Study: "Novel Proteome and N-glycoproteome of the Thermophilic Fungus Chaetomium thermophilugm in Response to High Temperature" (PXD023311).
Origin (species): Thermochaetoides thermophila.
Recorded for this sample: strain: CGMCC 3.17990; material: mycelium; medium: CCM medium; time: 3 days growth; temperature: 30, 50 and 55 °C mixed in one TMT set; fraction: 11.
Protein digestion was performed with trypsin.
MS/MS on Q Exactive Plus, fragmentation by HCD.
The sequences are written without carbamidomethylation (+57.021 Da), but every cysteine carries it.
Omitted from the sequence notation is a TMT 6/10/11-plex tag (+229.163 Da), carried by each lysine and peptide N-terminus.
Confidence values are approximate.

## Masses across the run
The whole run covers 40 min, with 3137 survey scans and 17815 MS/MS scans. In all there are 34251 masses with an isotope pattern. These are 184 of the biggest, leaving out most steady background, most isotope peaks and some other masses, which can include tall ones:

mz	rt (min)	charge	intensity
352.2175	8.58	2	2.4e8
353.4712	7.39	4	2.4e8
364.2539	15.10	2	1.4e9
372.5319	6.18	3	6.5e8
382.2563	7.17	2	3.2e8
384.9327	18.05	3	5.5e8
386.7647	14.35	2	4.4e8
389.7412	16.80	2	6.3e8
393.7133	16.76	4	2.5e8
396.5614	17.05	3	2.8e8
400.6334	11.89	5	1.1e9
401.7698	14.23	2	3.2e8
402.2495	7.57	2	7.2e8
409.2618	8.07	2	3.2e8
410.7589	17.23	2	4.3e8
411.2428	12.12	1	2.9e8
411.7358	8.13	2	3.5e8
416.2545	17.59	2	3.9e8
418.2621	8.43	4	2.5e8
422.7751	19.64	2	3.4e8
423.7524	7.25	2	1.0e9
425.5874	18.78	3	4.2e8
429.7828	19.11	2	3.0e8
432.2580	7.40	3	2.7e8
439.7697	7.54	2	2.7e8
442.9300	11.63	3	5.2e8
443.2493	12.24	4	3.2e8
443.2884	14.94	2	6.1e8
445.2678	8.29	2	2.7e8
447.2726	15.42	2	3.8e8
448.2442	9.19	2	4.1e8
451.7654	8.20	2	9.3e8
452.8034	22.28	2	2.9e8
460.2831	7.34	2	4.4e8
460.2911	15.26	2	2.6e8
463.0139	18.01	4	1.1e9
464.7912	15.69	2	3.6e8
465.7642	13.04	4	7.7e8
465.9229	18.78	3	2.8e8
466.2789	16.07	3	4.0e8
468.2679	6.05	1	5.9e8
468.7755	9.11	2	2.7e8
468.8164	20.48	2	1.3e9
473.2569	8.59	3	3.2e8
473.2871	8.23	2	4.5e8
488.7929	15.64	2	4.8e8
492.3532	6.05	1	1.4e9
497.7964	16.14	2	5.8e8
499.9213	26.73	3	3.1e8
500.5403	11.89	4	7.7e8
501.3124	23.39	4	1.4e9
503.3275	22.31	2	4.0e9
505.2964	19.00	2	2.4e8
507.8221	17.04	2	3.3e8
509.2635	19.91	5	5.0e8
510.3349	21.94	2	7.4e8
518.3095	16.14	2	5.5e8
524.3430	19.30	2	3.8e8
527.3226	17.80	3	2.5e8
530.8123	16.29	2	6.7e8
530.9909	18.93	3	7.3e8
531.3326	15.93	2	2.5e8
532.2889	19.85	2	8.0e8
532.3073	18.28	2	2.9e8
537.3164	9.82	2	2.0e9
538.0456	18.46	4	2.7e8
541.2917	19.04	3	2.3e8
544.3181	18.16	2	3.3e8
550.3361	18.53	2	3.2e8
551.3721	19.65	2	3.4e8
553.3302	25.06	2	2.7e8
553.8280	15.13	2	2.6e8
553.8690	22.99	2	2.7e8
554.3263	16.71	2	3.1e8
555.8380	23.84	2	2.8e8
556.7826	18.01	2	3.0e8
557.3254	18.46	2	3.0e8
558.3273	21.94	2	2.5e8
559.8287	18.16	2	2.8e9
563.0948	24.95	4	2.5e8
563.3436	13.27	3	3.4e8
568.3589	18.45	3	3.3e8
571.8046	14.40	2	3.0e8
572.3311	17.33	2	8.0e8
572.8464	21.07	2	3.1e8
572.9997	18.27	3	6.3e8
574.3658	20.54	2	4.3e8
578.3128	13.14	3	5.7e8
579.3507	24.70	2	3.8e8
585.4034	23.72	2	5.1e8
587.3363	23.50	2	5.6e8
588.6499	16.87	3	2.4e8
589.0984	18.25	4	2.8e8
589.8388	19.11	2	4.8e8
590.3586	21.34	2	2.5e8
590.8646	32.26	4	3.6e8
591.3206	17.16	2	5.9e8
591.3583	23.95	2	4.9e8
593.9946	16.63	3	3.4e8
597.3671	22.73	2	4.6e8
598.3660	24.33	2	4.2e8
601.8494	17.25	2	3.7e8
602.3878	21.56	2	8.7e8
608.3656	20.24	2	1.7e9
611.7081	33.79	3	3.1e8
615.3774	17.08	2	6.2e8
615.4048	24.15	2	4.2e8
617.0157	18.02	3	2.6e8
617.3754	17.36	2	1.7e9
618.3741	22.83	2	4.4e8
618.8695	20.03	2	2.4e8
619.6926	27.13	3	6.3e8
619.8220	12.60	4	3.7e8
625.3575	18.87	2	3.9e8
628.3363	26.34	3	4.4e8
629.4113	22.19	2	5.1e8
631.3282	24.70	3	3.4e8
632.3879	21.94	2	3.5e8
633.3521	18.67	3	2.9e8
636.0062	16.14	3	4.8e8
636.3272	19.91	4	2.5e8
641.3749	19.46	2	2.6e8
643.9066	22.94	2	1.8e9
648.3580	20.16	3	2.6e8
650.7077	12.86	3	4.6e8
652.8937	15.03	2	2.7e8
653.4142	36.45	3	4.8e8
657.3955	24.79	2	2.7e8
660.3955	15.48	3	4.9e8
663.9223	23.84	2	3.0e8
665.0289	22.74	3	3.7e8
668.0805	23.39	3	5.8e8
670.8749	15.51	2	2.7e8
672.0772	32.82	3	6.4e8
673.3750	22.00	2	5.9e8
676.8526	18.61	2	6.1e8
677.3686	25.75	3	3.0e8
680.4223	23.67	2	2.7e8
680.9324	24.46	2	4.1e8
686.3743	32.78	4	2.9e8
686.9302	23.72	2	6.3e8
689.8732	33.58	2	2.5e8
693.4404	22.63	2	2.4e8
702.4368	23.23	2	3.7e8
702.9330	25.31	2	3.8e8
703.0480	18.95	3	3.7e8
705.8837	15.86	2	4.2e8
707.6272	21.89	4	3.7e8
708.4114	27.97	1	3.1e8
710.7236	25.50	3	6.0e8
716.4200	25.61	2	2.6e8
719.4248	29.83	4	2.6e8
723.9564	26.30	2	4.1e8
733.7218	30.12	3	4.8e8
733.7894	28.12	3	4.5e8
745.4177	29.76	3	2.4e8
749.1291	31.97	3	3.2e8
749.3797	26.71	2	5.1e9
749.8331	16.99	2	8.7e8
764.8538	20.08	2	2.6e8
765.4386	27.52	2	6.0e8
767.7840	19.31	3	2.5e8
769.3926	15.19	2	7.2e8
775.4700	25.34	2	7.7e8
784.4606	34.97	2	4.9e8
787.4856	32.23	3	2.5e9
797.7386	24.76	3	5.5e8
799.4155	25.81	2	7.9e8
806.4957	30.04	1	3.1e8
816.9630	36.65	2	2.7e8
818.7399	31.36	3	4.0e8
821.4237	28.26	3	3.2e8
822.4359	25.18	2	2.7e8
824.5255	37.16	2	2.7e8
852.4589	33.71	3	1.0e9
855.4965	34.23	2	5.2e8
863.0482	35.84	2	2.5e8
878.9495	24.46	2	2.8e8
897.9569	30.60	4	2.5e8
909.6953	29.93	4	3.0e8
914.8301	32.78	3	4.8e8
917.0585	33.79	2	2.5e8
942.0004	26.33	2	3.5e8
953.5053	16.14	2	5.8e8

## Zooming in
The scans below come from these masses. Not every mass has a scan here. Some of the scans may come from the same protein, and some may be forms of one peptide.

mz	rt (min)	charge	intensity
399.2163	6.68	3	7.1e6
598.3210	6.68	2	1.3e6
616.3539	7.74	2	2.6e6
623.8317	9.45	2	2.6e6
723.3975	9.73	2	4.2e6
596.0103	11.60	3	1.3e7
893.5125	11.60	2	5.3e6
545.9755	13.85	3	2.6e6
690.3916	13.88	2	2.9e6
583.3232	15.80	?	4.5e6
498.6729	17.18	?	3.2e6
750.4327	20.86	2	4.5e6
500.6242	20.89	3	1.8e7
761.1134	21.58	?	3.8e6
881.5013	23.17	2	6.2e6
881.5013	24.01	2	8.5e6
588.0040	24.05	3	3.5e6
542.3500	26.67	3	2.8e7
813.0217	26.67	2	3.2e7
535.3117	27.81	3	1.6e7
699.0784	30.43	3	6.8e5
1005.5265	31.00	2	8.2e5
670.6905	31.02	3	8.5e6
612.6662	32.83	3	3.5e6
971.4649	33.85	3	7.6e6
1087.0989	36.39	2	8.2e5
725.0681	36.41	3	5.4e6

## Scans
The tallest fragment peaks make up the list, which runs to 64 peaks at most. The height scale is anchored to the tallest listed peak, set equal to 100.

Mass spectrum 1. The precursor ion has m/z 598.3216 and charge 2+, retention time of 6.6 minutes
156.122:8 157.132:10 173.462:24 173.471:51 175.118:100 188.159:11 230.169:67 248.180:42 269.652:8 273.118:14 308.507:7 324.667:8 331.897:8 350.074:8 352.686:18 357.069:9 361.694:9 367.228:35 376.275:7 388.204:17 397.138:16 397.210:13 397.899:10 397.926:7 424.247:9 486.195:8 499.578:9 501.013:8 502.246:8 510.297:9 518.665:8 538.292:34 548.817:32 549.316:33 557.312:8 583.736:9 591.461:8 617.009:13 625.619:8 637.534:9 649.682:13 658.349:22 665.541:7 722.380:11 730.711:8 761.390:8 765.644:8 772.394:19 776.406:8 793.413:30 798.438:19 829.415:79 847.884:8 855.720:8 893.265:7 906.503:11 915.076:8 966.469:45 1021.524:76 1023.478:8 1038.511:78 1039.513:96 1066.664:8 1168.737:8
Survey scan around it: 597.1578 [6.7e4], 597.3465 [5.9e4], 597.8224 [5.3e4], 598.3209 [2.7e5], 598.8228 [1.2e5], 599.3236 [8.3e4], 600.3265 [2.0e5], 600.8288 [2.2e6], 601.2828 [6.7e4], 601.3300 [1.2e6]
Candidate: HGNPSALDR
Posterior probability: 99%
Protein: Importin N-terminal domain-containing protein (CTHT_0011710, G0S0Y8, Chaetomium thermophilum)
Fragment matches: 175.118: y1 | 230.169: whole tag | 273.118: y2-NH3 | 352.686: b5-H2O 2+ | 361.694: b5 2+ | 367.228: b1 | 388.204: b6-H2O 2+ | 397.210: b6 2+ | 424.247: b2 | 510.297: a3 | 538.292: b3 | 658.349: y6 | 722.380: b5 | 772.394: y7 | 793.413: b6 | 829.415: y8 | 906.503: b7 | 1021.524: b8

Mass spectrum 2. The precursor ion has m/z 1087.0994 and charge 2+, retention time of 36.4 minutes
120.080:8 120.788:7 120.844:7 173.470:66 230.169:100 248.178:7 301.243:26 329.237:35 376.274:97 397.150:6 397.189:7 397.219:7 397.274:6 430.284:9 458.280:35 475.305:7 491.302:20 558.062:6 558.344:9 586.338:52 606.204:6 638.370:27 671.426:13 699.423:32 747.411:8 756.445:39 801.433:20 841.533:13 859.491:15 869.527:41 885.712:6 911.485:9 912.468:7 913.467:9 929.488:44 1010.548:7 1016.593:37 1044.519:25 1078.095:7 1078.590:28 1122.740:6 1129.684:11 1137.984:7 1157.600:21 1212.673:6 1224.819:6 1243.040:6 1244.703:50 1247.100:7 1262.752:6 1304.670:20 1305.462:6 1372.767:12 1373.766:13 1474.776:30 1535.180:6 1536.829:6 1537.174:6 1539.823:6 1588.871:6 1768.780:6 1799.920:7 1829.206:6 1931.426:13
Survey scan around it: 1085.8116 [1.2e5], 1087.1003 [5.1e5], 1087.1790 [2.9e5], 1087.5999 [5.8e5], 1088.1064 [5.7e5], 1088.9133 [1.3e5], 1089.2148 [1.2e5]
Candidate: VEQLGLFLDQYFDK
Posterior probability: 99%
Protein: Uncharacterized protein (CTHT_0000170, G0RXS0, Chaetomium thermophilum)
Fragment matches: 120.080: imm. F | 230.169: whole tag | 301.243: a1 | 329.237: b1 | 376.274: y1 | 430.284: a2 | 458.280: b2 | 491.302: y2 | 558.344: a3 | 586.338: b3 | 638.370: y3 | 671.426: a4 | 699.423: b4 | 756.445: b5 | 801.433: y4 | 841.533: a6 | 869.527: b6 | 911.485: y5-H2O | 912.468: y5-NH3 | 929.488: y5 | 1016.593: b7 | 1044.519: y6 | 1078.095: prec-H2O 2+ | 1078.590: prec-NH3 2+ | 1129.684: b8 | 1157.600: y7 | 1244.703: b9 | 1304.670: y8 | 1372.767: b10 | 1373.766: b10 isotope | 1474.776: y10

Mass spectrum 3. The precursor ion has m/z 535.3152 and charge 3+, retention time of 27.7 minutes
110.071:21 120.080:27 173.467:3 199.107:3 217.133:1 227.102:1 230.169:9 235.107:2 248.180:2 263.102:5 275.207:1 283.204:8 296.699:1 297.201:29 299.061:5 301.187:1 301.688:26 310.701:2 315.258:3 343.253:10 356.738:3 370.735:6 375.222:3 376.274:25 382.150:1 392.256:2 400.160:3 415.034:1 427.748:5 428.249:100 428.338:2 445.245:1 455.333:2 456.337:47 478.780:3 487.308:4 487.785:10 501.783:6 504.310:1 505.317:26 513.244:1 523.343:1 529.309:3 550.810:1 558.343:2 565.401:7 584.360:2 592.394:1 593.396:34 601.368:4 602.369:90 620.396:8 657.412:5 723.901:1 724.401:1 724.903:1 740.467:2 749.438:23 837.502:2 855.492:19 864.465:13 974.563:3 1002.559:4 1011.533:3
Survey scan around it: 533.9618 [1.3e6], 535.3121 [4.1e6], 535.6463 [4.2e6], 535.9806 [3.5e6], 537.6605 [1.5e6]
Candidate: ILHFDFPEK
Posterior probability: 90%
Protein: Importin N-terminal domain-containing protein (CTHT_0011710, G0S0Y8, Chaetomium thermophilum)
Fragment matches: 110.071: imm. H | 120.080: imm. F | 199.107: int PE-CO | 227.102: int PE | 230.169: whole tag | 235.107: int FD-CO | 263.102: int FD | 297.201: b3 2+ | 301.688: y3 2+ | 315.258: a1 | 343.253: b1 | 370.735: b4 2+ | 375.222: y4 2+ | 376.274: y1 | 400.160: int HFD | 428.249: b5 2+ | 428.338: a2 | 456.337: b2 | 487.308: y2-H2O | 501.783: b6 2+ | 505.317: y2 | 513.244: int LHFD | 529.309: prec-H2O 3+ | 565.401: a3 | 584.360: y3-H2O | 593.396: b3 | 602.369: y3 | 740.467: b4 | 749.438: y4 | 855.492: b5 | 864.465: y5 | 974.563: a6 | 1002.559: b6 | 1011.533: y6

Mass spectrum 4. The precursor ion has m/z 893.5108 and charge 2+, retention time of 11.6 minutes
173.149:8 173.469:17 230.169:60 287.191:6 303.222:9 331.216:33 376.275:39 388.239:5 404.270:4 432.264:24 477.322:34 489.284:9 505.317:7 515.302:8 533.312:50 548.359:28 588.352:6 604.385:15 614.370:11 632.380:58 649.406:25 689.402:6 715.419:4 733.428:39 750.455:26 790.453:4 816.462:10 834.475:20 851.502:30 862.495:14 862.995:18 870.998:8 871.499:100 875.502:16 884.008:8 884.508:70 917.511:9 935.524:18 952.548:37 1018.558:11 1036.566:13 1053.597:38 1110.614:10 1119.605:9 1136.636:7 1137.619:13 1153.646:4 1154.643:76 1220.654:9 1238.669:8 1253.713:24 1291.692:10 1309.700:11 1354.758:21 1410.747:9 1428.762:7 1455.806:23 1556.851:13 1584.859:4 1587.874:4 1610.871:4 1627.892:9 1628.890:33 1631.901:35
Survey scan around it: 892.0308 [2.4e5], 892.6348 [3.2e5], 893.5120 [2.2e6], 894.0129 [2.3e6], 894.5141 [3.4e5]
Candidate: TTTVTTTTTTATK
Posterior probability: 99%
Protein: Actin cytoskeleton-regulatory complex protein PAN1 (CTHT_0023240, G0S4R3, Chaetomium thermophilum)
Fragment matches: 230.169: whole tag | 303.222: a1 | 331.216: b1 | 376.275: y1 | 404.270: a2 | 432.264: b2 | 477.322: y2 | 505.317: a3 | 515.302: b3-H2O | 533.312: b3 | 548.359: y3 | 604.385: a4 | 614.370: b4-H2O | 632.380: b4 | 649.406: y4 | 715.419: b5-H2O | 733.428: b5 | 750.455: y5 | 816.462: b6-H2O | 834.475: b6 | 851.502: y6 | 884.508: prec-H2O 2+ | 917.511: b7-H2O | 935.524: b7 | 952.548: y7 | 1018.558: b8-H2O | 1036.566: b8 | 1053.597: y8 | 1119.605: b9-H2O | 1136.636: y9-H2O | 1137.619: b9 | 1154.643: y9 | 1220.654: b10-H2O | 1238.669: b10 | 1253.713: y10 | 1291.692: b11-H2O | 1309.700: b11 | 1354.758: y11 | 1410.747: b12 | 1455.806: y12

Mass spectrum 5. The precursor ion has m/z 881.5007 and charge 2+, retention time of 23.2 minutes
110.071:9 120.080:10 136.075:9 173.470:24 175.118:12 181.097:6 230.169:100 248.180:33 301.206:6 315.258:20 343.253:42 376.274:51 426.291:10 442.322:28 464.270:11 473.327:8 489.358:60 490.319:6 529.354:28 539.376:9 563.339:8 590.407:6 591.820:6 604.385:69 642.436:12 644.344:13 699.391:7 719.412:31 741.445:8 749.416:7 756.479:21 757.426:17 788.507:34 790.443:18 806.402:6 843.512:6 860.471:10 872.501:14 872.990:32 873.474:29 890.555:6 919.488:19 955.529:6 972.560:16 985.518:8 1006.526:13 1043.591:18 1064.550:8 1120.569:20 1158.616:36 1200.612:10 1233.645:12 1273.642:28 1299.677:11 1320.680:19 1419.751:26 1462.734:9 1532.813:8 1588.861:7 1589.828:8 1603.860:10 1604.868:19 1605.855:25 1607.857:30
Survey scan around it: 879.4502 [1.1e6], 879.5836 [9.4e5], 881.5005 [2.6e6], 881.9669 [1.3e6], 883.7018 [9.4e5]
Candidate: IVSLNSEAN(deam)DLK
Posterior probability: 99%
Protein: Eukaryotic translation initiation factor 2 subunit gamma (CTHT_0054370, G0SBQ1, Chaetomium thermophilum)
Fragment matches: 230.169: whole tag | 315.258: a1 | 343.253: b1 | 376.274: y1 | 442.322: b2 | 489.358: y2 | 529.354: b3 | 604.385: y3 | 642.436: b4 | 719.412: y4 | 756.479: b5 | 790.443: y5 | 843.512: b6 | 872.501: prec-H2O 2+ | 872.990: prec-NH3 2+ | 919.488: y6 | 955.529: b7-NH3 | 972.560: b7 | 1006.526: y7 | 1043.591: b8 | 1120.569: y8 | 1158.616: b9 | 1233.645: y9 | 1273.642: b10 | 1320.680: y10 | 1419.751: y11

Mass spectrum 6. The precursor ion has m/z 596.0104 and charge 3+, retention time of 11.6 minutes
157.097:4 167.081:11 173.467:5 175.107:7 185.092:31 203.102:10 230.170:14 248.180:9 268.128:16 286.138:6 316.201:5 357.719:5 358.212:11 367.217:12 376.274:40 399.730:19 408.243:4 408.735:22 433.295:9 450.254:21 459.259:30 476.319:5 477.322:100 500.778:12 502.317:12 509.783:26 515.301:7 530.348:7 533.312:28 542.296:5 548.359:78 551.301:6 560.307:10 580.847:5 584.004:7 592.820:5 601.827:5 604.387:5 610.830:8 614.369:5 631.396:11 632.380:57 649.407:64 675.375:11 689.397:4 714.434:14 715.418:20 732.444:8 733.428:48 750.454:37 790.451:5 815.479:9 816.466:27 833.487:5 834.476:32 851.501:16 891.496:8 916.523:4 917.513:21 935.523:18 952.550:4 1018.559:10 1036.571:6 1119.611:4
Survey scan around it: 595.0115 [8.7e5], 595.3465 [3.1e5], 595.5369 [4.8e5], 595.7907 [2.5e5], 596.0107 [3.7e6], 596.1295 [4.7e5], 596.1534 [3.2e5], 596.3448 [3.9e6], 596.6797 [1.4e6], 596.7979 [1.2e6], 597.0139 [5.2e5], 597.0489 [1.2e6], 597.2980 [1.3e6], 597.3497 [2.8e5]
Same neutral mass as scan 4, in a different charge state and at about the same time. The peaks in common include that scan's b8, y1, y2, y3, y4, y5, y6 and y7.
Candidate: TTTVTTTTTTATK
Posterior probability: 99%
Protein: Actin cytoskeleton-regulatory complex protein PAN1 (CTHT_0023240, G0S4R3, Chaetomium thermophilum)
Fragment matches: 175.107: int TT-CO | 185.092: int TT-H2O | 203.102: int TT | 230.170: whole tag | 316.201: y4-H2O 2+ | 367.217: y5-NH3 2+ | 376.274: y1 | 477.322: y2 | 515.301: b3-H2O | 530.348: y3-H2O | 533.312: b3 | 548.359: y3 | 604.387: a4 | 614.369: b4-H2O | 631.396: y4-H2O | 632.380: b4 | 649.407: y4 | 715.418: b5-H2O | 732.444: y5-H2O | 733.428: b5 | 750.454: y5 | 816.466: b6-H2O | 833.487: y6-H2O | 834.476: b6 | 851.501: y6 | 917.513: b7-H2O | 935.523: b7 | 952.550: y7 | 1018.559: b8-H2O | 1036.571: b8 | 1119.611: b9-H2O

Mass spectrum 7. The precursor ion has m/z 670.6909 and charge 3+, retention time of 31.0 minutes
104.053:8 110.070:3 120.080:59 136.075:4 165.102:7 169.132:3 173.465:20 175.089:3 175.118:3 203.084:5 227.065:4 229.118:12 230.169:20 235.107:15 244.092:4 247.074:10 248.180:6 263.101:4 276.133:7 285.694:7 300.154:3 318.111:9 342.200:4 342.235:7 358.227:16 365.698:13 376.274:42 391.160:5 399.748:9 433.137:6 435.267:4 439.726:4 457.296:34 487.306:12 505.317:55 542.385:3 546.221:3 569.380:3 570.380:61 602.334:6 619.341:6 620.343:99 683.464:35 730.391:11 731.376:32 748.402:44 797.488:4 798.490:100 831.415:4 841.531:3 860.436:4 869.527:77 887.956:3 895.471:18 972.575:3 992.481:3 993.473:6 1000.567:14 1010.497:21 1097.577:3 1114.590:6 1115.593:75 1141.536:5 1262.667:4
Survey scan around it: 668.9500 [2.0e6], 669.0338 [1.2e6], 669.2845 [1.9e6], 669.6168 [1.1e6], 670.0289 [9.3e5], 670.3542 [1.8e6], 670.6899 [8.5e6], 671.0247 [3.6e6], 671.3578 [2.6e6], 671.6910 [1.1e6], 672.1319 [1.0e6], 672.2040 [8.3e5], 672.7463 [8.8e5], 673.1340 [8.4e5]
Candidate: QVLLDAMDFQDEK
Posterior probability: 99%
Protein: Actin cytoskeleton-regulatory complex protein PAN1 (CTHT_0023240, G0S4R3, Chaetomium thermophilum)
Fragment matches: 104.053: imm. M | 120.080: imm. F | 175.089: int AM-CO | 203.084: int AM | 229.118: int LD | 230.169: whole tag | 235.107: int DF-CO | 244.092: int QD | 247.074: int MD | 263.101: int DF | 276.133: int FQ | 300.154: int LDA | 318.111: int DAM | 342.200: int LLD | 358.227: b1 | 365.698: y4-H2O 2+ | 376.274: y1 | 391.160: int DFQ | 433.137: int DAMD | 439.726: y5-NH3 2+ | 457.296: b2 | 487.306: y2-H2O | 505.317: y2 | 542.385: a3 | 570.380: b3 | 602.334: y3-H2O | 620.343: y3 | 683.464: b4 | 730.391: y4-H2O | 731.376: y4-NH3 | 748.402: y4 | 798.490: b5 | 841.531: a6 | 869.527: b6 | 895.471: y5 | 972.575: a7 | 992.481: y6-H2O | 993.473: y6-NH3 | 1000.567: b7 | 1010.497: y6 | 1097.577: b8-H2O | 1115.593: b8 | 1141.536: y7 | 1262.667: b9

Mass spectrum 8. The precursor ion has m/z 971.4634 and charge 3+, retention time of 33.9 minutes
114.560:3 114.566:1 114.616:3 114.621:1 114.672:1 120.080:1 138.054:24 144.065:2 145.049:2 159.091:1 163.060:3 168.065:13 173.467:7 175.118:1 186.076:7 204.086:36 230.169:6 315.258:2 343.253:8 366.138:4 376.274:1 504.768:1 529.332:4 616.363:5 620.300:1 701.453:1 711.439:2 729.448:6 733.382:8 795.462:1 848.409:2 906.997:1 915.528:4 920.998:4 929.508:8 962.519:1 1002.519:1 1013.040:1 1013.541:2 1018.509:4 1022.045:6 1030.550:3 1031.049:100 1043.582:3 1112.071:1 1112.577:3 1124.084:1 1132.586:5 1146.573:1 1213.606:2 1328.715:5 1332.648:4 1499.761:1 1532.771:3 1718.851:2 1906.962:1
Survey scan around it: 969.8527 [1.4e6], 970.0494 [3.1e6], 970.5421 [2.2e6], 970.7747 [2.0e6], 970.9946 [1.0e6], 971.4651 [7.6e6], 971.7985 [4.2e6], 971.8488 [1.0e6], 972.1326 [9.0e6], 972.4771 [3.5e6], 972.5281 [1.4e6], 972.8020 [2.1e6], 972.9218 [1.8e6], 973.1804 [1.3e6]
Candidate: LWSIWQGLDIQN(HexNAc2Hex4)R
Posterior probability: 90%
Protein: Tyrosinase copper-binding domain-containing protein (CTHT_0047000, G0S9S6, Chaetomium thermophilum)
Fragment matches: 138.054: ox HexNAc fragment | 144.065: ox HexNAc fragment | 159.091: imm. W | 168.065: ox HexNAc-2H2O | 175.118: y1 | 186.076: ox HexNAc-H2O | 204.086: ox HexNAc | 230.169: whole tag | 315.258: a1 | 343.253: b1 | 366.138: ox HexHexNAc | 529.332: b2 | 616.363: b3 | 701.453: a4 | 711.439: b4-H2O | 729.448: b4 | 915.528: b5 | 929.508: Y0 2+ | 1031.049: Y1 2+ | 1043.582: b6 | 1132.586: Y2 2+ | 1213.606: Y3 2+ | 1328.715: b9

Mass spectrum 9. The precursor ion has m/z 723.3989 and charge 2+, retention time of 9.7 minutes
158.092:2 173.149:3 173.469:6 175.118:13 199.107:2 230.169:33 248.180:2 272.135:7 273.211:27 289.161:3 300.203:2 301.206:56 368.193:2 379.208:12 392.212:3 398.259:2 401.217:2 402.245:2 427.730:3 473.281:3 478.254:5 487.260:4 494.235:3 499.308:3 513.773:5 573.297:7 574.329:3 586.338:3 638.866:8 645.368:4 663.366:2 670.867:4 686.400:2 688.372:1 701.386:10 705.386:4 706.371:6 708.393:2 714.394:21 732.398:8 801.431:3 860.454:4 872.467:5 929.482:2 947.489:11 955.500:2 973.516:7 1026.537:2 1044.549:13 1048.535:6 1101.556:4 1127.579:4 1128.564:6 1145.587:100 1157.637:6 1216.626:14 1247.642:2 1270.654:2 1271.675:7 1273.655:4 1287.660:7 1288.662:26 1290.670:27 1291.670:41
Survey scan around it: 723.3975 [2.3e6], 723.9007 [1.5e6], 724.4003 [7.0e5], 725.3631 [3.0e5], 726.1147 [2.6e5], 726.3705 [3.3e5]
Candidate: APTSQSATAINR
Posterior probability: 99%
Protein: Hpc2-related domain-containing protein (CTHT_0017310, G0S2I1, Chaetomium thermophilum)
Fragment matches: 158.092: y1-NH3 | 175.118: y1 | 199.107: int PT | 230.169: whole tag | 272.135: y2-NH3 | 273.211: a1 | 289.161: y2 | 301.206: b1 | 398.259: b2 | 402.245: y3 | 473.281: y4 | 499.308: b3 | 573.297: y11 2+ | 574.329: y5 | 586.338: b4 | 645.368: y6 | 686.400: a5 | 714.394: b5 | 732.398: y7 | 801.431: b6 | 860.454: y8 | 872.467: b7 | 929.482: y9-H2O | 947.489: y9 | 955.500: b8-H2O | 973.516: b8 | 1026.537: b9-H2O | 1044.549: b9 | 1048.535: y10 | 1127.579: y11-H2O | 1128.564: y11-NH3 | 1145.587: y11 | 1157.637: b10 | 1271.675: b11

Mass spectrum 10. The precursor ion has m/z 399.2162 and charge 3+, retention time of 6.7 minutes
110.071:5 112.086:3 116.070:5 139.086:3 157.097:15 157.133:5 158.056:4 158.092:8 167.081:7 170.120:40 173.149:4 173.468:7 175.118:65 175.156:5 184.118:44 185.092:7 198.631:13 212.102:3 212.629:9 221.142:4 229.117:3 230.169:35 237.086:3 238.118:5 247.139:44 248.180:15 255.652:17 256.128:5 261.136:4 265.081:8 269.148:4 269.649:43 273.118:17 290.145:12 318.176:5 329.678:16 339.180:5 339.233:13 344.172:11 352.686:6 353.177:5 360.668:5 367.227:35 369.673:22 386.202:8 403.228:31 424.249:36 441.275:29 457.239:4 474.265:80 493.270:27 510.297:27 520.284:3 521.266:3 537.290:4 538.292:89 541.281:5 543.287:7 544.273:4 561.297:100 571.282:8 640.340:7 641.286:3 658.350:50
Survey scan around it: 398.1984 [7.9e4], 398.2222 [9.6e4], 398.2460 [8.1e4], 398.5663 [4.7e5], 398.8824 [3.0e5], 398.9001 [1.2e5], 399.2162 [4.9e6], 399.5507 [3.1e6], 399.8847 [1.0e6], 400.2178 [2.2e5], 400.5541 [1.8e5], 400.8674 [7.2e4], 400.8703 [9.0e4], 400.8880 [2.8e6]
Same neutral mass as scan 1, at another charge and at about the same time. The peaks in common include that scan's b1, b2, b3, y1 and y6.
Candidate: HGNPSALDR
Posterior probability: 99%
Protein: Importin N-terminal domain-containing protein (CTHT_0011710, G0S0Y8, Chaetomium thermophilum)
Fragment matches: 110.071: imm. H | 112.086: imm. R-NH3 | 157.097: int PS-CO | 158.092: y1-NH3 | 167.081: int PS-H2O | 175.118: y1 | 184.118: b1 2+ | 185.092: int PS | 212.102: int NP | 212.629: b2 2+ | 229.117: int LD | 230.169: whole tag | 238.118: int PSA-H2O | 256.128: int PSA | 261.136: b3-NH3 2+ | 269.649: b3 2+ | 273.118: y2-NH3 | 290.145: y2 | 318.176: b4 2+ | 329.678: y6 2+ | 339.233: a1 | 352.686: b5-H2O 2+ | 353.177: b5-NH3 2+ | 367.227: b1 | 386.202: y3-NH3 | 403.228: y3 | 424.249: b2 | 457.239: y4-NH3 | 474.265: y4 | 510.297: a3 | 520.284: b3-H2O | 521.266: b3-NH3 | 538.292: b3 | 543.287: y5-H2O | 544.273: y5-NH3 | 561.297: y5 | 640.340: y6-H2O | 658.350: y6

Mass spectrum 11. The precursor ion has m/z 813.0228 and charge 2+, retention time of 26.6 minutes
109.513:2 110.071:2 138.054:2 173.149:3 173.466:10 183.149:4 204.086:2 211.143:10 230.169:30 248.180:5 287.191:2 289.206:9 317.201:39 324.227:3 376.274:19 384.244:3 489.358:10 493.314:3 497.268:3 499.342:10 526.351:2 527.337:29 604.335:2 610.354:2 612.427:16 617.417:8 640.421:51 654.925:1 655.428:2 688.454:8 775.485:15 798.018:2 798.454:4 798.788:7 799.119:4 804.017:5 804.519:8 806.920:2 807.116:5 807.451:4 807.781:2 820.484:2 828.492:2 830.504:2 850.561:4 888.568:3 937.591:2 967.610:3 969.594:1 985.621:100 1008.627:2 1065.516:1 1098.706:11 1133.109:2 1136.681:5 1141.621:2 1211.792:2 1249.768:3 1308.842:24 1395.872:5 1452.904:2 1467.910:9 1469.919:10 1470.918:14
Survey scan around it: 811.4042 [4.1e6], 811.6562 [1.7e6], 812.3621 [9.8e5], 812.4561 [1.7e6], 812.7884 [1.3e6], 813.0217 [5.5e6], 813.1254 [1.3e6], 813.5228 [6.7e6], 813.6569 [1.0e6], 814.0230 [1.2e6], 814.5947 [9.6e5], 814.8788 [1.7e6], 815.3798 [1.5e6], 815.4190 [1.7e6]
Candidate: SPIIPISAQLK
Posterior probability: 99%
Protein: Eukaryotic translation initiation factor 2 subunit gamma (CTHT_0054370, G0SBQ1, Chaetomium thermophilum)
Fragment matches: 183.149: int PI-CO | 211.143: int PI | 230.169: whole tag | 289.206: a1 | 317.201: b1 | 324.227: int PII | 376.274: y1 | 489.358: y2 | 493.314: y7 2+ | 497.268: int PISAQ | 499.342: a3 | 527.337: b3 | 610.354: int PISAQL | 612.427: a4 | 617.417: y3 | 640.421: b4 | 654.925: y10 2+ | 655.428: y10 2+ isotope | 688.454: y4 | 775.485: y5 | 804.017: prec-H2O 2+ | 804.519: prec-H2O 2+ isotope | 850.561: b6 | 888.568: y6 | 937.591: b7 | 967.610: y7-H2O | 985.621: y7 | 1008.627: b8 | 1098.706: y8 | 1136.681: b9 | 1211.792: y9 | 1249.768: b10 | 1308.842: y10

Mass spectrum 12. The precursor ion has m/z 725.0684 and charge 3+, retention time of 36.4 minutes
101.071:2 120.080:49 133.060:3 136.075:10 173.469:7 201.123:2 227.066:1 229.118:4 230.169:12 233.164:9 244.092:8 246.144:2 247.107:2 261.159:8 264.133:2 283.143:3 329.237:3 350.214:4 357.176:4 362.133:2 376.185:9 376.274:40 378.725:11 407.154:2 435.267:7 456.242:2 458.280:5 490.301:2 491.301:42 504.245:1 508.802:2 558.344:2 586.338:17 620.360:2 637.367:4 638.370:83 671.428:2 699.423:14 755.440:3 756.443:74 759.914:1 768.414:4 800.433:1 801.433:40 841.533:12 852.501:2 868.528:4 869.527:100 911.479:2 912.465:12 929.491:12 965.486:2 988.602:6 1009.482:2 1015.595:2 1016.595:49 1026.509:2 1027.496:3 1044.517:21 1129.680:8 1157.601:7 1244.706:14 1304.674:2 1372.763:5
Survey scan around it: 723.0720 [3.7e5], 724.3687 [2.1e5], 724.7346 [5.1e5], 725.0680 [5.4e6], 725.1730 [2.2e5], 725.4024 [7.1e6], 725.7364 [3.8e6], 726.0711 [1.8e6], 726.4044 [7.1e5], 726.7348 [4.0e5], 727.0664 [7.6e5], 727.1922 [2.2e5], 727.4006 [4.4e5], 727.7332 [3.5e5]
Same neutral mass as scan 2, in a different charge state and at about the same time. The peaks in common include that scan's y1, y2, y3, y4, y5, y6, y7 and y8.
Candidate: VEQLGLFLDQYFDK
Posterior probability: 99%
Protein: Uncharacterized protein (CTHT_0000170, G0RXS0, Chaetomium thermophilum)
Fragment matches: 101.071: imm. Q | 120.080: imm. F | 136.075: imm. Y | 201.123: int LD-CO | 229.118: int LD | 230.169: whole tag | 233.164: int LF-CO | 244.092: int DQ | 261.159: int LF | 329.237: b1 | 357.176: int LDQ | 376.185: int FLD | 376.274: y1 | 407.154: int DQY | 456.242: y5-H2O 2+ | 458.280: b2 | 491.301: y2 | 504.245: int FLDQ | 558.344: a3 | 586.338: b3 | 620.360: y3-H2O | 638.370: y3 | 671.428: a4 | 699.423: b4 | 756.443: b5 | 801.433: y4 | 841.533: a6 | 852.501: b6-NH3 | 869.527: b6 | 911.479: y5-H2O | 912.465: y5-NH3 | 929.491: y5 | 988.602: a7 | 1016.595: b7 | 1026.509: y6-H2O | 1027.496: y6-NH3 | 1044.517: y6 | 1129.680: b8 | 1157.601: y7 | 1244.706: b9 | 1304.674: y8 | 1372.763: b10

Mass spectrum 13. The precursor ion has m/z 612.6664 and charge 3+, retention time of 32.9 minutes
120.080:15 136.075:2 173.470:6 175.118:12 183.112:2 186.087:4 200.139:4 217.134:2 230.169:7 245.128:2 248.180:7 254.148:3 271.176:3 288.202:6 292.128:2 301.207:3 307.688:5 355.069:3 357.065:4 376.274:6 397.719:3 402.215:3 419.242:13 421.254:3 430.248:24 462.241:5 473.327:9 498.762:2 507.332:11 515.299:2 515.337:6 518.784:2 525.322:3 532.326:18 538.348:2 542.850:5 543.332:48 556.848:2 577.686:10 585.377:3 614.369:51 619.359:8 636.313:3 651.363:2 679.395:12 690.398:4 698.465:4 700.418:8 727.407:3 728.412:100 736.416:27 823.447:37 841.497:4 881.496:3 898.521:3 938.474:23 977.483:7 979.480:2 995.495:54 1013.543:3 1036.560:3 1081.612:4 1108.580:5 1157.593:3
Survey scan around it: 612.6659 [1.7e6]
Candidate: AEIANLGDSGFLMLR
Posterior probability: 99%
Protein: Protein phosphatase (CTHT_0060920, G0SF61, Chaetomium thermophilum)
Fragment matches: 120.080: imm. F | 175.118: y1 | 186.087: int AN | 230.169: whole tag | 271.176: y2-NH3 | 288.202: y2 | 292.128: int SGF | 301.207: b1 | 402.215: y3-NH3 | 419.242: y3 | 430.248: b2 | 515.299: y4-NH3 | 515.337: a3 | 525.322: b3-H2O | 532.326: y4 | 543.332: b3 | 614.369: b4 | 679.395: y5 | 700.418: a5 | 728.412: b5 | 736.416: y6 | 823.447: y7 | 841.497: b6 | 881.496: b7-NH3 | 898.521: b7 | 938.474: y8 | 977.483: y9-H2O | 995.495: y9 | 1013.543: b8 | 1108.580: y10 | 1157.593: b10

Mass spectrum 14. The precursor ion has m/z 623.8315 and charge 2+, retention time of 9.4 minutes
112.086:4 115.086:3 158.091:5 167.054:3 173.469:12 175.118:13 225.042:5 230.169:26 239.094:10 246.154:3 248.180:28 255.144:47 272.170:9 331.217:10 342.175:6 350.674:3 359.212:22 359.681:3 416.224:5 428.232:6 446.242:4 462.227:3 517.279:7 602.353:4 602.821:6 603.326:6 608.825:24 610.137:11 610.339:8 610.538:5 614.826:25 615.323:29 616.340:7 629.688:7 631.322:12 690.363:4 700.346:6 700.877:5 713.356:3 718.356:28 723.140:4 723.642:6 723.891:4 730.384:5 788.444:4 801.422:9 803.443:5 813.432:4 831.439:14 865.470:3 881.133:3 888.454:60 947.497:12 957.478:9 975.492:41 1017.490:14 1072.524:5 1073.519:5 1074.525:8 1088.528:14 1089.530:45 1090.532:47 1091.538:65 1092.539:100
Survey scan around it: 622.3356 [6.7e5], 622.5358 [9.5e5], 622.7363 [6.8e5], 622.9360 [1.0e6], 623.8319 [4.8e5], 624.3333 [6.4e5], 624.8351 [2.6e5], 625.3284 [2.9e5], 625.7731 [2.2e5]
Candidate: ESANSLGSPR
Posterior probability: 99%
Protein: Hpc2-related domain-containing protein (CTHT_0017310, G0S2I1, Chaetomium thermophilum)
Fragment matches: 112.086: imm. R-NH3 | 158.091: y1-NH3 | 175.118: y1 | 230.169: whole tag | 255.144: y2-NH3 | 272.170: y2 | 331.217: a1 | 342.175: y3-NH3 | 359.212: b1 | 416.224: y4 | 428.232: b2-H2O | 446.242: b2 | 517.279: b3 | 603.326: a4 | 614.826: prec-H2O 2+ | 615.323: prec-NH3 2+ | 616.340: y6 | 631.322: b4 | 690.363: a5 | 700.346: b5-H2O | 713.356: y7-NH3 | 718.356: b5 | 730.384: y7 | 801.422: y8 | 803.443: a6 | 813.432: b6-H2O | 831.439: b6 | 888.454: b7 | 947.497: a8 | 957.478: b8-H2O | 975.492: b8

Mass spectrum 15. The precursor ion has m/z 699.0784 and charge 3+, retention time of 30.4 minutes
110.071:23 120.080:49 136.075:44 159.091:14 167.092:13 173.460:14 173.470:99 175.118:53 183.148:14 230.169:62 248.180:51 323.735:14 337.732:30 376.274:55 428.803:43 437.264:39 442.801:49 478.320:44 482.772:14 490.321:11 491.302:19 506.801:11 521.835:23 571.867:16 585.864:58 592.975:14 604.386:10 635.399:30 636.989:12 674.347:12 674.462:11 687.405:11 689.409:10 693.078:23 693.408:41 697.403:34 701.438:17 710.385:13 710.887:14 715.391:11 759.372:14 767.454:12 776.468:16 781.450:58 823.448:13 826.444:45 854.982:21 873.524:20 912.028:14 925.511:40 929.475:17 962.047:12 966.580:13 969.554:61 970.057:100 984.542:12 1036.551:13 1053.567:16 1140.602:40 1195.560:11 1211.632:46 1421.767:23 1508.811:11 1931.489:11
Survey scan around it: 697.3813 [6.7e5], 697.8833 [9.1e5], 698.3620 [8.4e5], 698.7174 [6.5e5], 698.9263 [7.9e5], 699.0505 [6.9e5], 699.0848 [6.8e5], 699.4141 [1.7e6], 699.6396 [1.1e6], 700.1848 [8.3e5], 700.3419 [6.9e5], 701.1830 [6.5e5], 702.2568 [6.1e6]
Candidate: KSPIASQVEYFLVR
Posterior probability: 99%
Protein: Importin N-terminal domain-containing protein (CTHT_0011710, G0S0Y8, Chaetomium thermophilum)
Fragment matches: 120.080: imm. F | 136.075: imm. Y | 175.118: y1 | 230.169: whole tag | 337.732: b2 2+ | 442.801: b4 2+ | 478.320: b5 2+ | 521.835: b6 2+ | 585.864: b7 2+ | 635.399: b8 2+ | 674.462: b2 | 693.078: prec-H2O 3+ | 693.408: prec-NH3 3+ | 697.403: y5 | 781.450: b10 2+ | 826.444: y6 | 854.982: b11 2+ | 925.511: y7 | 1036.551: y8-NH3 | 1053.567: y8 | 1140.602: y9 | 1211.632: y10 | 1421.767: y12 | 1508.811: y13

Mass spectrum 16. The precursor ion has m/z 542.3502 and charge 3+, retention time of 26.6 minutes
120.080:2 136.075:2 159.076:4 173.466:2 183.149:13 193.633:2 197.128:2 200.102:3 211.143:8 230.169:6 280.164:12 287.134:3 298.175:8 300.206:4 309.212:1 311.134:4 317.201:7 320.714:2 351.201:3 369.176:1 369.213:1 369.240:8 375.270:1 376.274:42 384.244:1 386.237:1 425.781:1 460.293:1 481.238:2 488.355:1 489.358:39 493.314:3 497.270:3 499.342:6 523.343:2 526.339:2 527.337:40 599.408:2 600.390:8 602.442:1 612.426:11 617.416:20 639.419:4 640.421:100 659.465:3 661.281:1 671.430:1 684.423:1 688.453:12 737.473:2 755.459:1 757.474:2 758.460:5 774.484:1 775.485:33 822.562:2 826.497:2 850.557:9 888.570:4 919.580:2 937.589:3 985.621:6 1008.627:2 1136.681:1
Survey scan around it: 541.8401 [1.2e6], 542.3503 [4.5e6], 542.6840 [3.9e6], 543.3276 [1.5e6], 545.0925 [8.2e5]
Same neutral mass as scan 11, at another charge and at about the same time. The peaks in common include scan 11's y1, y2, y3, y4, y5, y6, y7 and y7 2+.
Candidate: SPIIPISAQLK
Posterior probability: 99%
Protein: Eukaryotic translation initiation factor 2 subunit gamma (CTHT_0054370, G0SBQ1, Chaetomium thermophilum)
Fragment matches: 159.076: int SA | 183.149: int PI-CO | 200.102: int AQ | 211.143: int PI | 230.169: whole tag | 280.164: int PIS-H2O | 287.134: int SAQ | 298.175: int PIS | 309.212: y3 2+ | 317.201: b1 | 369.213: int PISA | 376.274: y1 | 489.358: y2 | 493.314: y7 2+ | 497.270: int PISAQ | 499.342: a3 | 527.337: b3 | 599.408: y3-H2O | 600.390: y3-NH3 | 612.426: a4 | 617.416: y3 | 640.421: b4 | 671.430: y4-NH3 | 688.453: y4 | 737.473: b5 | 757.474: y5-H2O | 758.460: y5-NH3 | 775.485: y5 | 822.562: a6 | 850.557: b6 | 888.570: y6 | 919.580: b7-H2O | 937.589: b7 | 985.621: y7 | 1008.627: b8 | 1136.681: b9

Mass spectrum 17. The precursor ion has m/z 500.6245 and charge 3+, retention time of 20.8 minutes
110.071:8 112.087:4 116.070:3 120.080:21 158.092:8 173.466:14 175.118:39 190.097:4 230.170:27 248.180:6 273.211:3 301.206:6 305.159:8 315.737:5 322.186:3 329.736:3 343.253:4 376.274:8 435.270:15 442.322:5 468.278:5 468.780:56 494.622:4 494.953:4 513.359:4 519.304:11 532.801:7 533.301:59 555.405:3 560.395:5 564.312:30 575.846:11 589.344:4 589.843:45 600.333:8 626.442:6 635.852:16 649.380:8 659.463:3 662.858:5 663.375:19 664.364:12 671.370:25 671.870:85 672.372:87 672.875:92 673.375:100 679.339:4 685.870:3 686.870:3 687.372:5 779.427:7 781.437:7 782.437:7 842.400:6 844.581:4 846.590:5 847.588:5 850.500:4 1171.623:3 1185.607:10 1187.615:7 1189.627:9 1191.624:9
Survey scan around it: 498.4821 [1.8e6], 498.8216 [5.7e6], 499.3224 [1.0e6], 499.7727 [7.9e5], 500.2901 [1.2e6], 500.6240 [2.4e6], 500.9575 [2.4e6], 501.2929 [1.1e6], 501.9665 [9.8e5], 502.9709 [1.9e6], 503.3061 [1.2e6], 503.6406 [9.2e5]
Candidate: AKYDELFR
Posterior probability: 99%
Protein: Actin cytoskeleton-regulatory complex protein PAN1 (CTHT_0023240, G0S4R3, Chaetomium thermophilum)
Fragment matches: 112.087: imm. R-NH3 | 120.080: imm. F | 158.092: y1-NH3 | 175.118: y1 | 230.170: whole tag | 273.211: a1 | 301.206: b1 | 305.159: y2-NH3 | 322.186: y2 | 329.736: b2 2+ | 435.270: y3 | 468.780: b4 2+ | 494.622: prec-H2O 3+ | 494.953: prec-NH3 3+ | 533.301: b5 2+ | 564.312: y4 | 589.843: b6 2+ | 600.333: y7 2+ | 663.375: b7 2+ | 679.339: y5 | 842.400: y6

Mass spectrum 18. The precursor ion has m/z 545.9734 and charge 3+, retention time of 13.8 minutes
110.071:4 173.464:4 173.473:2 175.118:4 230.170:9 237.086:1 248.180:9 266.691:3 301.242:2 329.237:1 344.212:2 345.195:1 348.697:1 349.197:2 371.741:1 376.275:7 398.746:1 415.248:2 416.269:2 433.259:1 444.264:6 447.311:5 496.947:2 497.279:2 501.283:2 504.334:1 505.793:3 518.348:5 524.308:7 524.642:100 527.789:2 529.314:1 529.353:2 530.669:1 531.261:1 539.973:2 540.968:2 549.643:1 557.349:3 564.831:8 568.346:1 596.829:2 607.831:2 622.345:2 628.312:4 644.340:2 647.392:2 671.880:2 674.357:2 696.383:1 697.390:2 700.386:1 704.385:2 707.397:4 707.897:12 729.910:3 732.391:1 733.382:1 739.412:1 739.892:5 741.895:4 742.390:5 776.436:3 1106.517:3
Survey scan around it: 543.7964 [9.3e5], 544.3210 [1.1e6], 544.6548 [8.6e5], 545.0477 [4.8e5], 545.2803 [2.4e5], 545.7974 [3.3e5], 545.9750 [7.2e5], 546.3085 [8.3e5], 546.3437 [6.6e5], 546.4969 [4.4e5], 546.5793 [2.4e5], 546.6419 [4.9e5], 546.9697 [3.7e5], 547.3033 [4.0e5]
Candidate: VDLM(ox)REEAAK
Posterior probability: 99%
Protein: Eukaryotic translation initiation factor 2 subunit gamma (CTHT_0054370, G0SBQ1, Chaetomium thermophilum)
Fragment matches: 230.170: whole tag | 301.242: a1 | 329.237: b1 | 376.275: y1 | 416.269: a2 | 444.264: b2 | 447.311: y2 | 518.348: y3 | 524.642: prec-CH4SO 3+ | 529.353: a3 | 539.973: prec-H2O 3+ | 557.349: b3 | 564.831: y8-CH4SO 2+ | 596.829: y8 2+ | 647.392: y4 | 704.385: b4 | 776.436: y5

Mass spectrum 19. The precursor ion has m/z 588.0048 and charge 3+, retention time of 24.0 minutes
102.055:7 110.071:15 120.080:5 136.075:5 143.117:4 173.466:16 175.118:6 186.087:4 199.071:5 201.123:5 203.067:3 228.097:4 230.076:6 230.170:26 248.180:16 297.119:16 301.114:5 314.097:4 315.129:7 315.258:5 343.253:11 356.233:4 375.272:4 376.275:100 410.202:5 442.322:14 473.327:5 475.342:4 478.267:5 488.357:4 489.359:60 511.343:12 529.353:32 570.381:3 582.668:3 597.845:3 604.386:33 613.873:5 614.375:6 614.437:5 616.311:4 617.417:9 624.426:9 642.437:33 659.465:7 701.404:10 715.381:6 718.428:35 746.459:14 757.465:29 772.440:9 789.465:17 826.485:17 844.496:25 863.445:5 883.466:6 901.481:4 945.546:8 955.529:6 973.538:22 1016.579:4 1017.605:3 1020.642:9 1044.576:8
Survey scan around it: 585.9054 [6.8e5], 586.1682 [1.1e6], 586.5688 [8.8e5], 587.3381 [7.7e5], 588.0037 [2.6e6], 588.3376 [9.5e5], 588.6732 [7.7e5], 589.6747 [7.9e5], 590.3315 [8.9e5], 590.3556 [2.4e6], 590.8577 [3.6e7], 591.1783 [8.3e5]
The same neutral mass as scan 5, in a different charge state. A modification may sit on another residue here, which would move the fragments between the two sites. The peaks in common include scan 5's b1, b2, b3, b4, y1, y2 and y3.
Candidate: IVSLN(deam)SEANDLK
Posterior probability: 99%
Protein: Eukaryotic translation initiation factor 2 subunit gamma (CTHT_0054370, G0SBQ1, Chaetomium thermophilum)
Fragment matches: 102.055: imm. E | 186.087: int AN | 201.123: int SL | 203.067: int N(deam)S | 230.076: int ND | 230.170: whole tag | 297.119: int EAN-H2O | 301.114: int AND | 315.129: int EAN | 315.258: a1 | 343.253: b1 | 376.275: y1 | 442.322: b2 | 489.359: y2 | 511.343: b3-H2O | 529.353: b3 | 604.386: y3 | 624.426: b4-H2O | 642.437: b4 | 701.404: y4-NH3 | 718.428: y4 | 757.465: b5 | 772.440: y5-NH3 | 789.465: y5 | 826.485: b6-H2O | 844.496: b6 | 901.481: y6-NH3 | 945.546: a7 | 955.529: b7-H2O | 973.538: b7 | 1016.579: a8 | 1044.576: b8

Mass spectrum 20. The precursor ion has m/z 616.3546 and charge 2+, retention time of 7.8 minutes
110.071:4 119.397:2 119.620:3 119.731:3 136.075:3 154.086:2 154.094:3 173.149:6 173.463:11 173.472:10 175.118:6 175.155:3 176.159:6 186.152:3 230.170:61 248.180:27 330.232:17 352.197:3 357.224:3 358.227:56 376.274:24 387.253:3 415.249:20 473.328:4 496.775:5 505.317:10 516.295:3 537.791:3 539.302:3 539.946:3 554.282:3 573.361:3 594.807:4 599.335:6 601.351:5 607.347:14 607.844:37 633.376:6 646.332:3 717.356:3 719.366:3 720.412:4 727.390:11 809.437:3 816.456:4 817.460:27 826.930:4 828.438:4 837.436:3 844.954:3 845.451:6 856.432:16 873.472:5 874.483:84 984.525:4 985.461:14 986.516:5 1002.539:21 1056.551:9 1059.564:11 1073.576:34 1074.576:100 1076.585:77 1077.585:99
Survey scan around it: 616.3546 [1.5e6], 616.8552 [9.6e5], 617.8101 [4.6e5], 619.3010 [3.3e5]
Candidate: QGPSQEK
Posterior probability: 99%
Protein: CDP diacylglycerol-inositol 3-phosphatidyltransferase-like protein (CTHT_0006890, G0RYJ2, Chaetomium thermophilum)
Fragment matches: 230.170: whole tag | 330.232: a1 | 352.197: y4-NH3 2+ | 358.227: b1 | 376.274: y1 | 387.253: a2 | 415.249: b2 | 505.317: y2 | 599.335: b4 | 607.347: prec-H2O 2+ | 607.844: prec-NH3 2+ | 633.376: y3 | 720.412: y4 | 727.390: b5 | 817.460: y5 | 828.438: a6 | 856.432: b6 | 874.483: y6

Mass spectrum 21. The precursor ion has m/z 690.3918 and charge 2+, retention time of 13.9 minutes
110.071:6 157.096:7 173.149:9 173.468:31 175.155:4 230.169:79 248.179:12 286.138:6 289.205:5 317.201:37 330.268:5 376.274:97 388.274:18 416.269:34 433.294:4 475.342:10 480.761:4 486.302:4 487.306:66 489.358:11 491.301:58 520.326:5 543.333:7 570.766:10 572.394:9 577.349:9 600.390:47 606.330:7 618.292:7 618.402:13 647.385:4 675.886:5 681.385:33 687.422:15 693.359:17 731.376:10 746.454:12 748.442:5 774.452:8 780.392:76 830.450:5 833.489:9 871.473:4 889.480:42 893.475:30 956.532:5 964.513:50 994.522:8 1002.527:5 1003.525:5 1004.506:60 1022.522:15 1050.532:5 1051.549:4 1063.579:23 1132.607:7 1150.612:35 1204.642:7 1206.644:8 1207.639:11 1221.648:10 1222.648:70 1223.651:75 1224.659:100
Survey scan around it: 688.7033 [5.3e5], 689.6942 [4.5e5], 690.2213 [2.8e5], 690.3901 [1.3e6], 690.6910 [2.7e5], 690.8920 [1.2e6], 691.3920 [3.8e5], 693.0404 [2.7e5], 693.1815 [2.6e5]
Candidate: SVAISSDDK
Posterior probability: 99%
Protein: Small-subunit processome Utp12 domain-containing protein (CTHT_0003430, G0RZL9, Chaetomium thermophilum)
Fragment matches: 230.169: whole tag | 289.205: a1 | 317.201: b1 | 376.274: y1 | 388.274: a2 | 416.269: b2 | 487.306: b3 | 491.301: y2 | 572.394: a4 | 600.390: b4 | 606.330: y3 | 681.385: prec-H2O 2+ | 687.422: b5 | 693.359: y4 | 746.454: a6 | 774.452: b6 | 780.392: y5 | 871.473: b7-H2O | 889.480: b7 | 893.475: y6 | 964.513: y7 | 1004.506: b8 | 1063.579: y8

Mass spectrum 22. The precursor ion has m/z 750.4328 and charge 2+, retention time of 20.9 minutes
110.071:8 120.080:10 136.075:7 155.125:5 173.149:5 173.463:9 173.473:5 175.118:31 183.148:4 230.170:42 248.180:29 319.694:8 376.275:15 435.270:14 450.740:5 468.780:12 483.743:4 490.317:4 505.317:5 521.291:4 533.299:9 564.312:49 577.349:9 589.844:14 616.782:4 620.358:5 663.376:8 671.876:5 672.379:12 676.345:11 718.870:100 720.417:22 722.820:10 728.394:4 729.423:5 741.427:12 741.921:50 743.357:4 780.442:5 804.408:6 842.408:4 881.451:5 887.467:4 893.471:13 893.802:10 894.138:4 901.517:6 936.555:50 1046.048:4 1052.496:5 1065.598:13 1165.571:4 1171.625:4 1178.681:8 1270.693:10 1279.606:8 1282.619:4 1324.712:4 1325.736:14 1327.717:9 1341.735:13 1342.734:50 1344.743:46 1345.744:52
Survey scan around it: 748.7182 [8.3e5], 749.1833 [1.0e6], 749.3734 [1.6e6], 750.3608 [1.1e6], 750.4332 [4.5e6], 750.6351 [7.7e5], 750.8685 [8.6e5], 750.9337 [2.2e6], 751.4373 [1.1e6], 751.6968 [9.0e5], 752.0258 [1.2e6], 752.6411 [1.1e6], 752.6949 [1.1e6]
Same neutral mass as scan 17, in a different charge state and at about the same time. Recurring here: scan 17's b4 2+, b5 2+, b6 2+, b7 2+, y1, y3, y4 and y6.
Candidate: AKYDELFR
Posterior probability: 95%
Protein: Actin cytoskeleton-regulatory complex protein PAN1 (CTHT_0023240, G0S4R3, Chaetomium thermophilum)
Fragment matches: 120.080: imm. F | 136.075: imm. Y | 175.118: y1 | 230.170: whole tag | 435.270: y3 | 468.780: b4 2+ | 533.299: b5 2+ | 564.312: y4 | 589.844: b6 2+ | 663.376: b7 2+ | 741.427: prec-H2O 2+ | 741.921: prec-NH3 2+ | 842.408: y6 | 936.555: b4 | 1065.598: b5 | 1178.681: b6 | 1325.736: b7

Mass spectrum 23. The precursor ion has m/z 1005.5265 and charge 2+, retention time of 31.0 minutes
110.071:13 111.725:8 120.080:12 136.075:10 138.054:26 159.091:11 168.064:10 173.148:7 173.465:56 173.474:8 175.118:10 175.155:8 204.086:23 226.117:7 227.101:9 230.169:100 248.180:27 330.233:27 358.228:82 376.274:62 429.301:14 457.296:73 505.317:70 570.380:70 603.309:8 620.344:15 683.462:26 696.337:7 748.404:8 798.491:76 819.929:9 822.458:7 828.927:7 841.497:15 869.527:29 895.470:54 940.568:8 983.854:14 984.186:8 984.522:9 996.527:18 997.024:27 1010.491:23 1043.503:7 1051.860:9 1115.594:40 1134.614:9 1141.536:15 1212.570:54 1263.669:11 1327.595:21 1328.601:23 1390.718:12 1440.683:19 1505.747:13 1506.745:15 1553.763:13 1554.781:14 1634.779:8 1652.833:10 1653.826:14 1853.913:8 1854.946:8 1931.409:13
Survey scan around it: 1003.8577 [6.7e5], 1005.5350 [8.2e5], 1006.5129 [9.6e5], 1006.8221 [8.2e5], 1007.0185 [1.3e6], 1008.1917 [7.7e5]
The same neutral mass as scan 7, in a different charge state and at about the same time. Shared peaks include that scan's b8, y1, y2, y3, y4, y5, y6 and y7.
Candidate: QVLLDAMDFQDEK
Posterior probability: 90%
Protein: Actin cytoskeleton-regulatory complex protein PAN1 (CTHT_0023240, G0S4R3, Chaetomium thermophilum)
Fragment matches: 120.080: imm. F | 230.169: whole tag | 330.233: a1 | 358.228: b1 | 376.274: y1 | 429.301: a2 | 457.296: b2 | 505.317: y2 | 570.380: b3 | 620.344: y3 | 683.462: b4 | 748.404: y4 | 798.491: b5 | 869.527: b6 | 895.470: y5 | 996.527: prec-H2O 2+ | 997.024: prec-NH3 2+ | 1010.491: y6 | 1115.594: b8 | 1141.536: y7 | 1212.570: y8 | 1327.595: y9 | 1328.601: y9 isotope | 1390.718: b10 | 1440.683: y10 | 1505.747: b11 | 1506.745: b11 isotope | 1553.763: y11 | 1634.779: b12 | 1652.833: y12 | 1653.826: y12 isotope

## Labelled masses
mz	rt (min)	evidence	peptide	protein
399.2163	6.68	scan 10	HGNPSALDR	Importin N-terminal domain-containing protein (G0S0Y8)
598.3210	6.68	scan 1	HGNPSALDR	Importin N-terminal domain-containing protein (G0S0Y8)
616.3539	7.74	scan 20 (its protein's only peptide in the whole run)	QGPSQEK	CDP diacylglycerol-inositol 3-phosphatidyltransferase-like protein (G0RYJ2) (rests on one peptide)
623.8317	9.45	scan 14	ESANSLGSPR	Hpc2-related domain-containing protein (G0S2I1)
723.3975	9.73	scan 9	APTSQSATAINR	Hpc2-related domain-containing protein (G0S2I1)
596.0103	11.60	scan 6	TTTVTTTTTTATK	Actin cytoskeleton-regulatory complex protein PAN1 (G0S4R3)
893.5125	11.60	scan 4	TTTVTTTTTTATK	Actin cytoskeleton-regulatory complex protein PAN1 (G0S4R3)
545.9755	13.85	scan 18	VDLM(ox)REEAAK	Eukaryotic translation initiation factor 2 subunit gamma (G0SBQ1)
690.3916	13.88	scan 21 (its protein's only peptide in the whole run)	SVAISSDDK	Small-subunit processome Utp12 domain-containing protein (G0RZL9) (rests on one peptide)
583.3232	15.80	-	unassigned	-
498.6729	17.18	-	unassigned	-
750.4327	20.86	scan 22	AKYDELFR	Actin cytoskeleton-regulatory complex protein PAN1 (G0S4R3)
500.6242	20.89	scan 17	AKYDELFR	Actin cytoskeleton-regulatory complex protein PAN1 (G0S4R3)
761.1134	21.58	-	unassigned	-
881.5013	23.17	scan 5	IVSLNSEAN(deam)DLK	Eukaryotic translation initiation factor 2 subunit gamma (G0SBQ1)
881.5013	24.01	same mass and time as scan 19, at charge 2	IVSLN(deam)SEANDLK	Eukaryotic translation initiation factor 2 subunit gamma (G0SBQ1)
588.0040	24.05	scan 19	IVSLN(deam)SEANDLK	Eukaryotic translation initiation factor 2 subunit gamma (G0SBQ1)
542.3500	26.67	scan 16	SPIIPISAQLK	Eukaryotic translation initiation factor 2 subunit gamma (G0SBQ1)
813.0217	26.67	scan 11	SPIIPISAQLK	Eukaryotic translation initiation factor 2 subunit gamma (G0SBQ1)
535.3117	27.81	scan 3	ILHFDFPEK	Importin N-terminal domain-containing protein (G0S0Y8)
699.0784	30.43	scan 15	KSPIASQVEYFLVR	Importin N-terminal domain-containing protein (G0S0Y8)
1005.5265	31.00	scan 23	QVLLDAMDFQDEK	Actin cytoskeleton-regulatory complex protein PAN1 (G0S4R3)
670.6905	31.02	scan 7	QVLLDAMDFQDEK	Actin cytoskeleton-regulatory complex protein PAN1 (G0S4R3)
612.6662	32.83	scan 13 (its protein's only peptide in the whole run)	AEIANLGDSGFLMLR	Protein phosphatase (G0SF61) (rests on one peptide)
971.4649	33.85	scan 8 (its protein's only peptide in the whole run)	LWSIWQGLDIQN(HexNAc2Hex4)R	Tyrosinase copper-binding domain-containing protein (G0S9S6) (rests on one peptide)
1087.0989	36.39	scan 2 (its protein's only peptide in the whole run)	VEQLGLFLDQYFDK	Uncharacterized protein (G0RXS0) (rests on one peptide)
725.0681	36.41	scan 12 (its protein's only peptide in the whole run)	VEQLGLFLDQYFDK	Uncharacterized protein (G0RXS0) (rests on one peptide)

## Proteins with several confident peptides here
- Scans 1, 3, 10 and 15: 3 peptides of Importin N-terminal domain-containing protein (CTHT_0011710, G0S0Y8, Chaetomium thermophilum). These scans cover residues 115-123, 275-283 and 457-470 of its 1054 residues.
- Scans 4, 6, 7, 17, 22 and 23: 3 peptides of Actin cytoskeleton-regulatory complex protein PAN1 (CTHT_0023240, G0S4R3, Chaetomium thermophilum). These scans cover residues 149-161, 438-445 and 632-644 of its 1466 residues.
- Scans 5, 11, 16, 18 and 19: 3 peptides of Eukaryotic translation initiation factor 2 subunit gamma (CTHT_0054370, G0SBQ1, Chaetomium thermophilum). These scans cover residues 237-246, 264-274 and 363-374 of its 513 residues.
- Scans 9 and 14: 2 peptides of Hpc2-related domain-containing protein (CTHT_0017310, G0S2I1, Chaetomium thermophilum). These scans cover residues 215-236 of its 698 residues.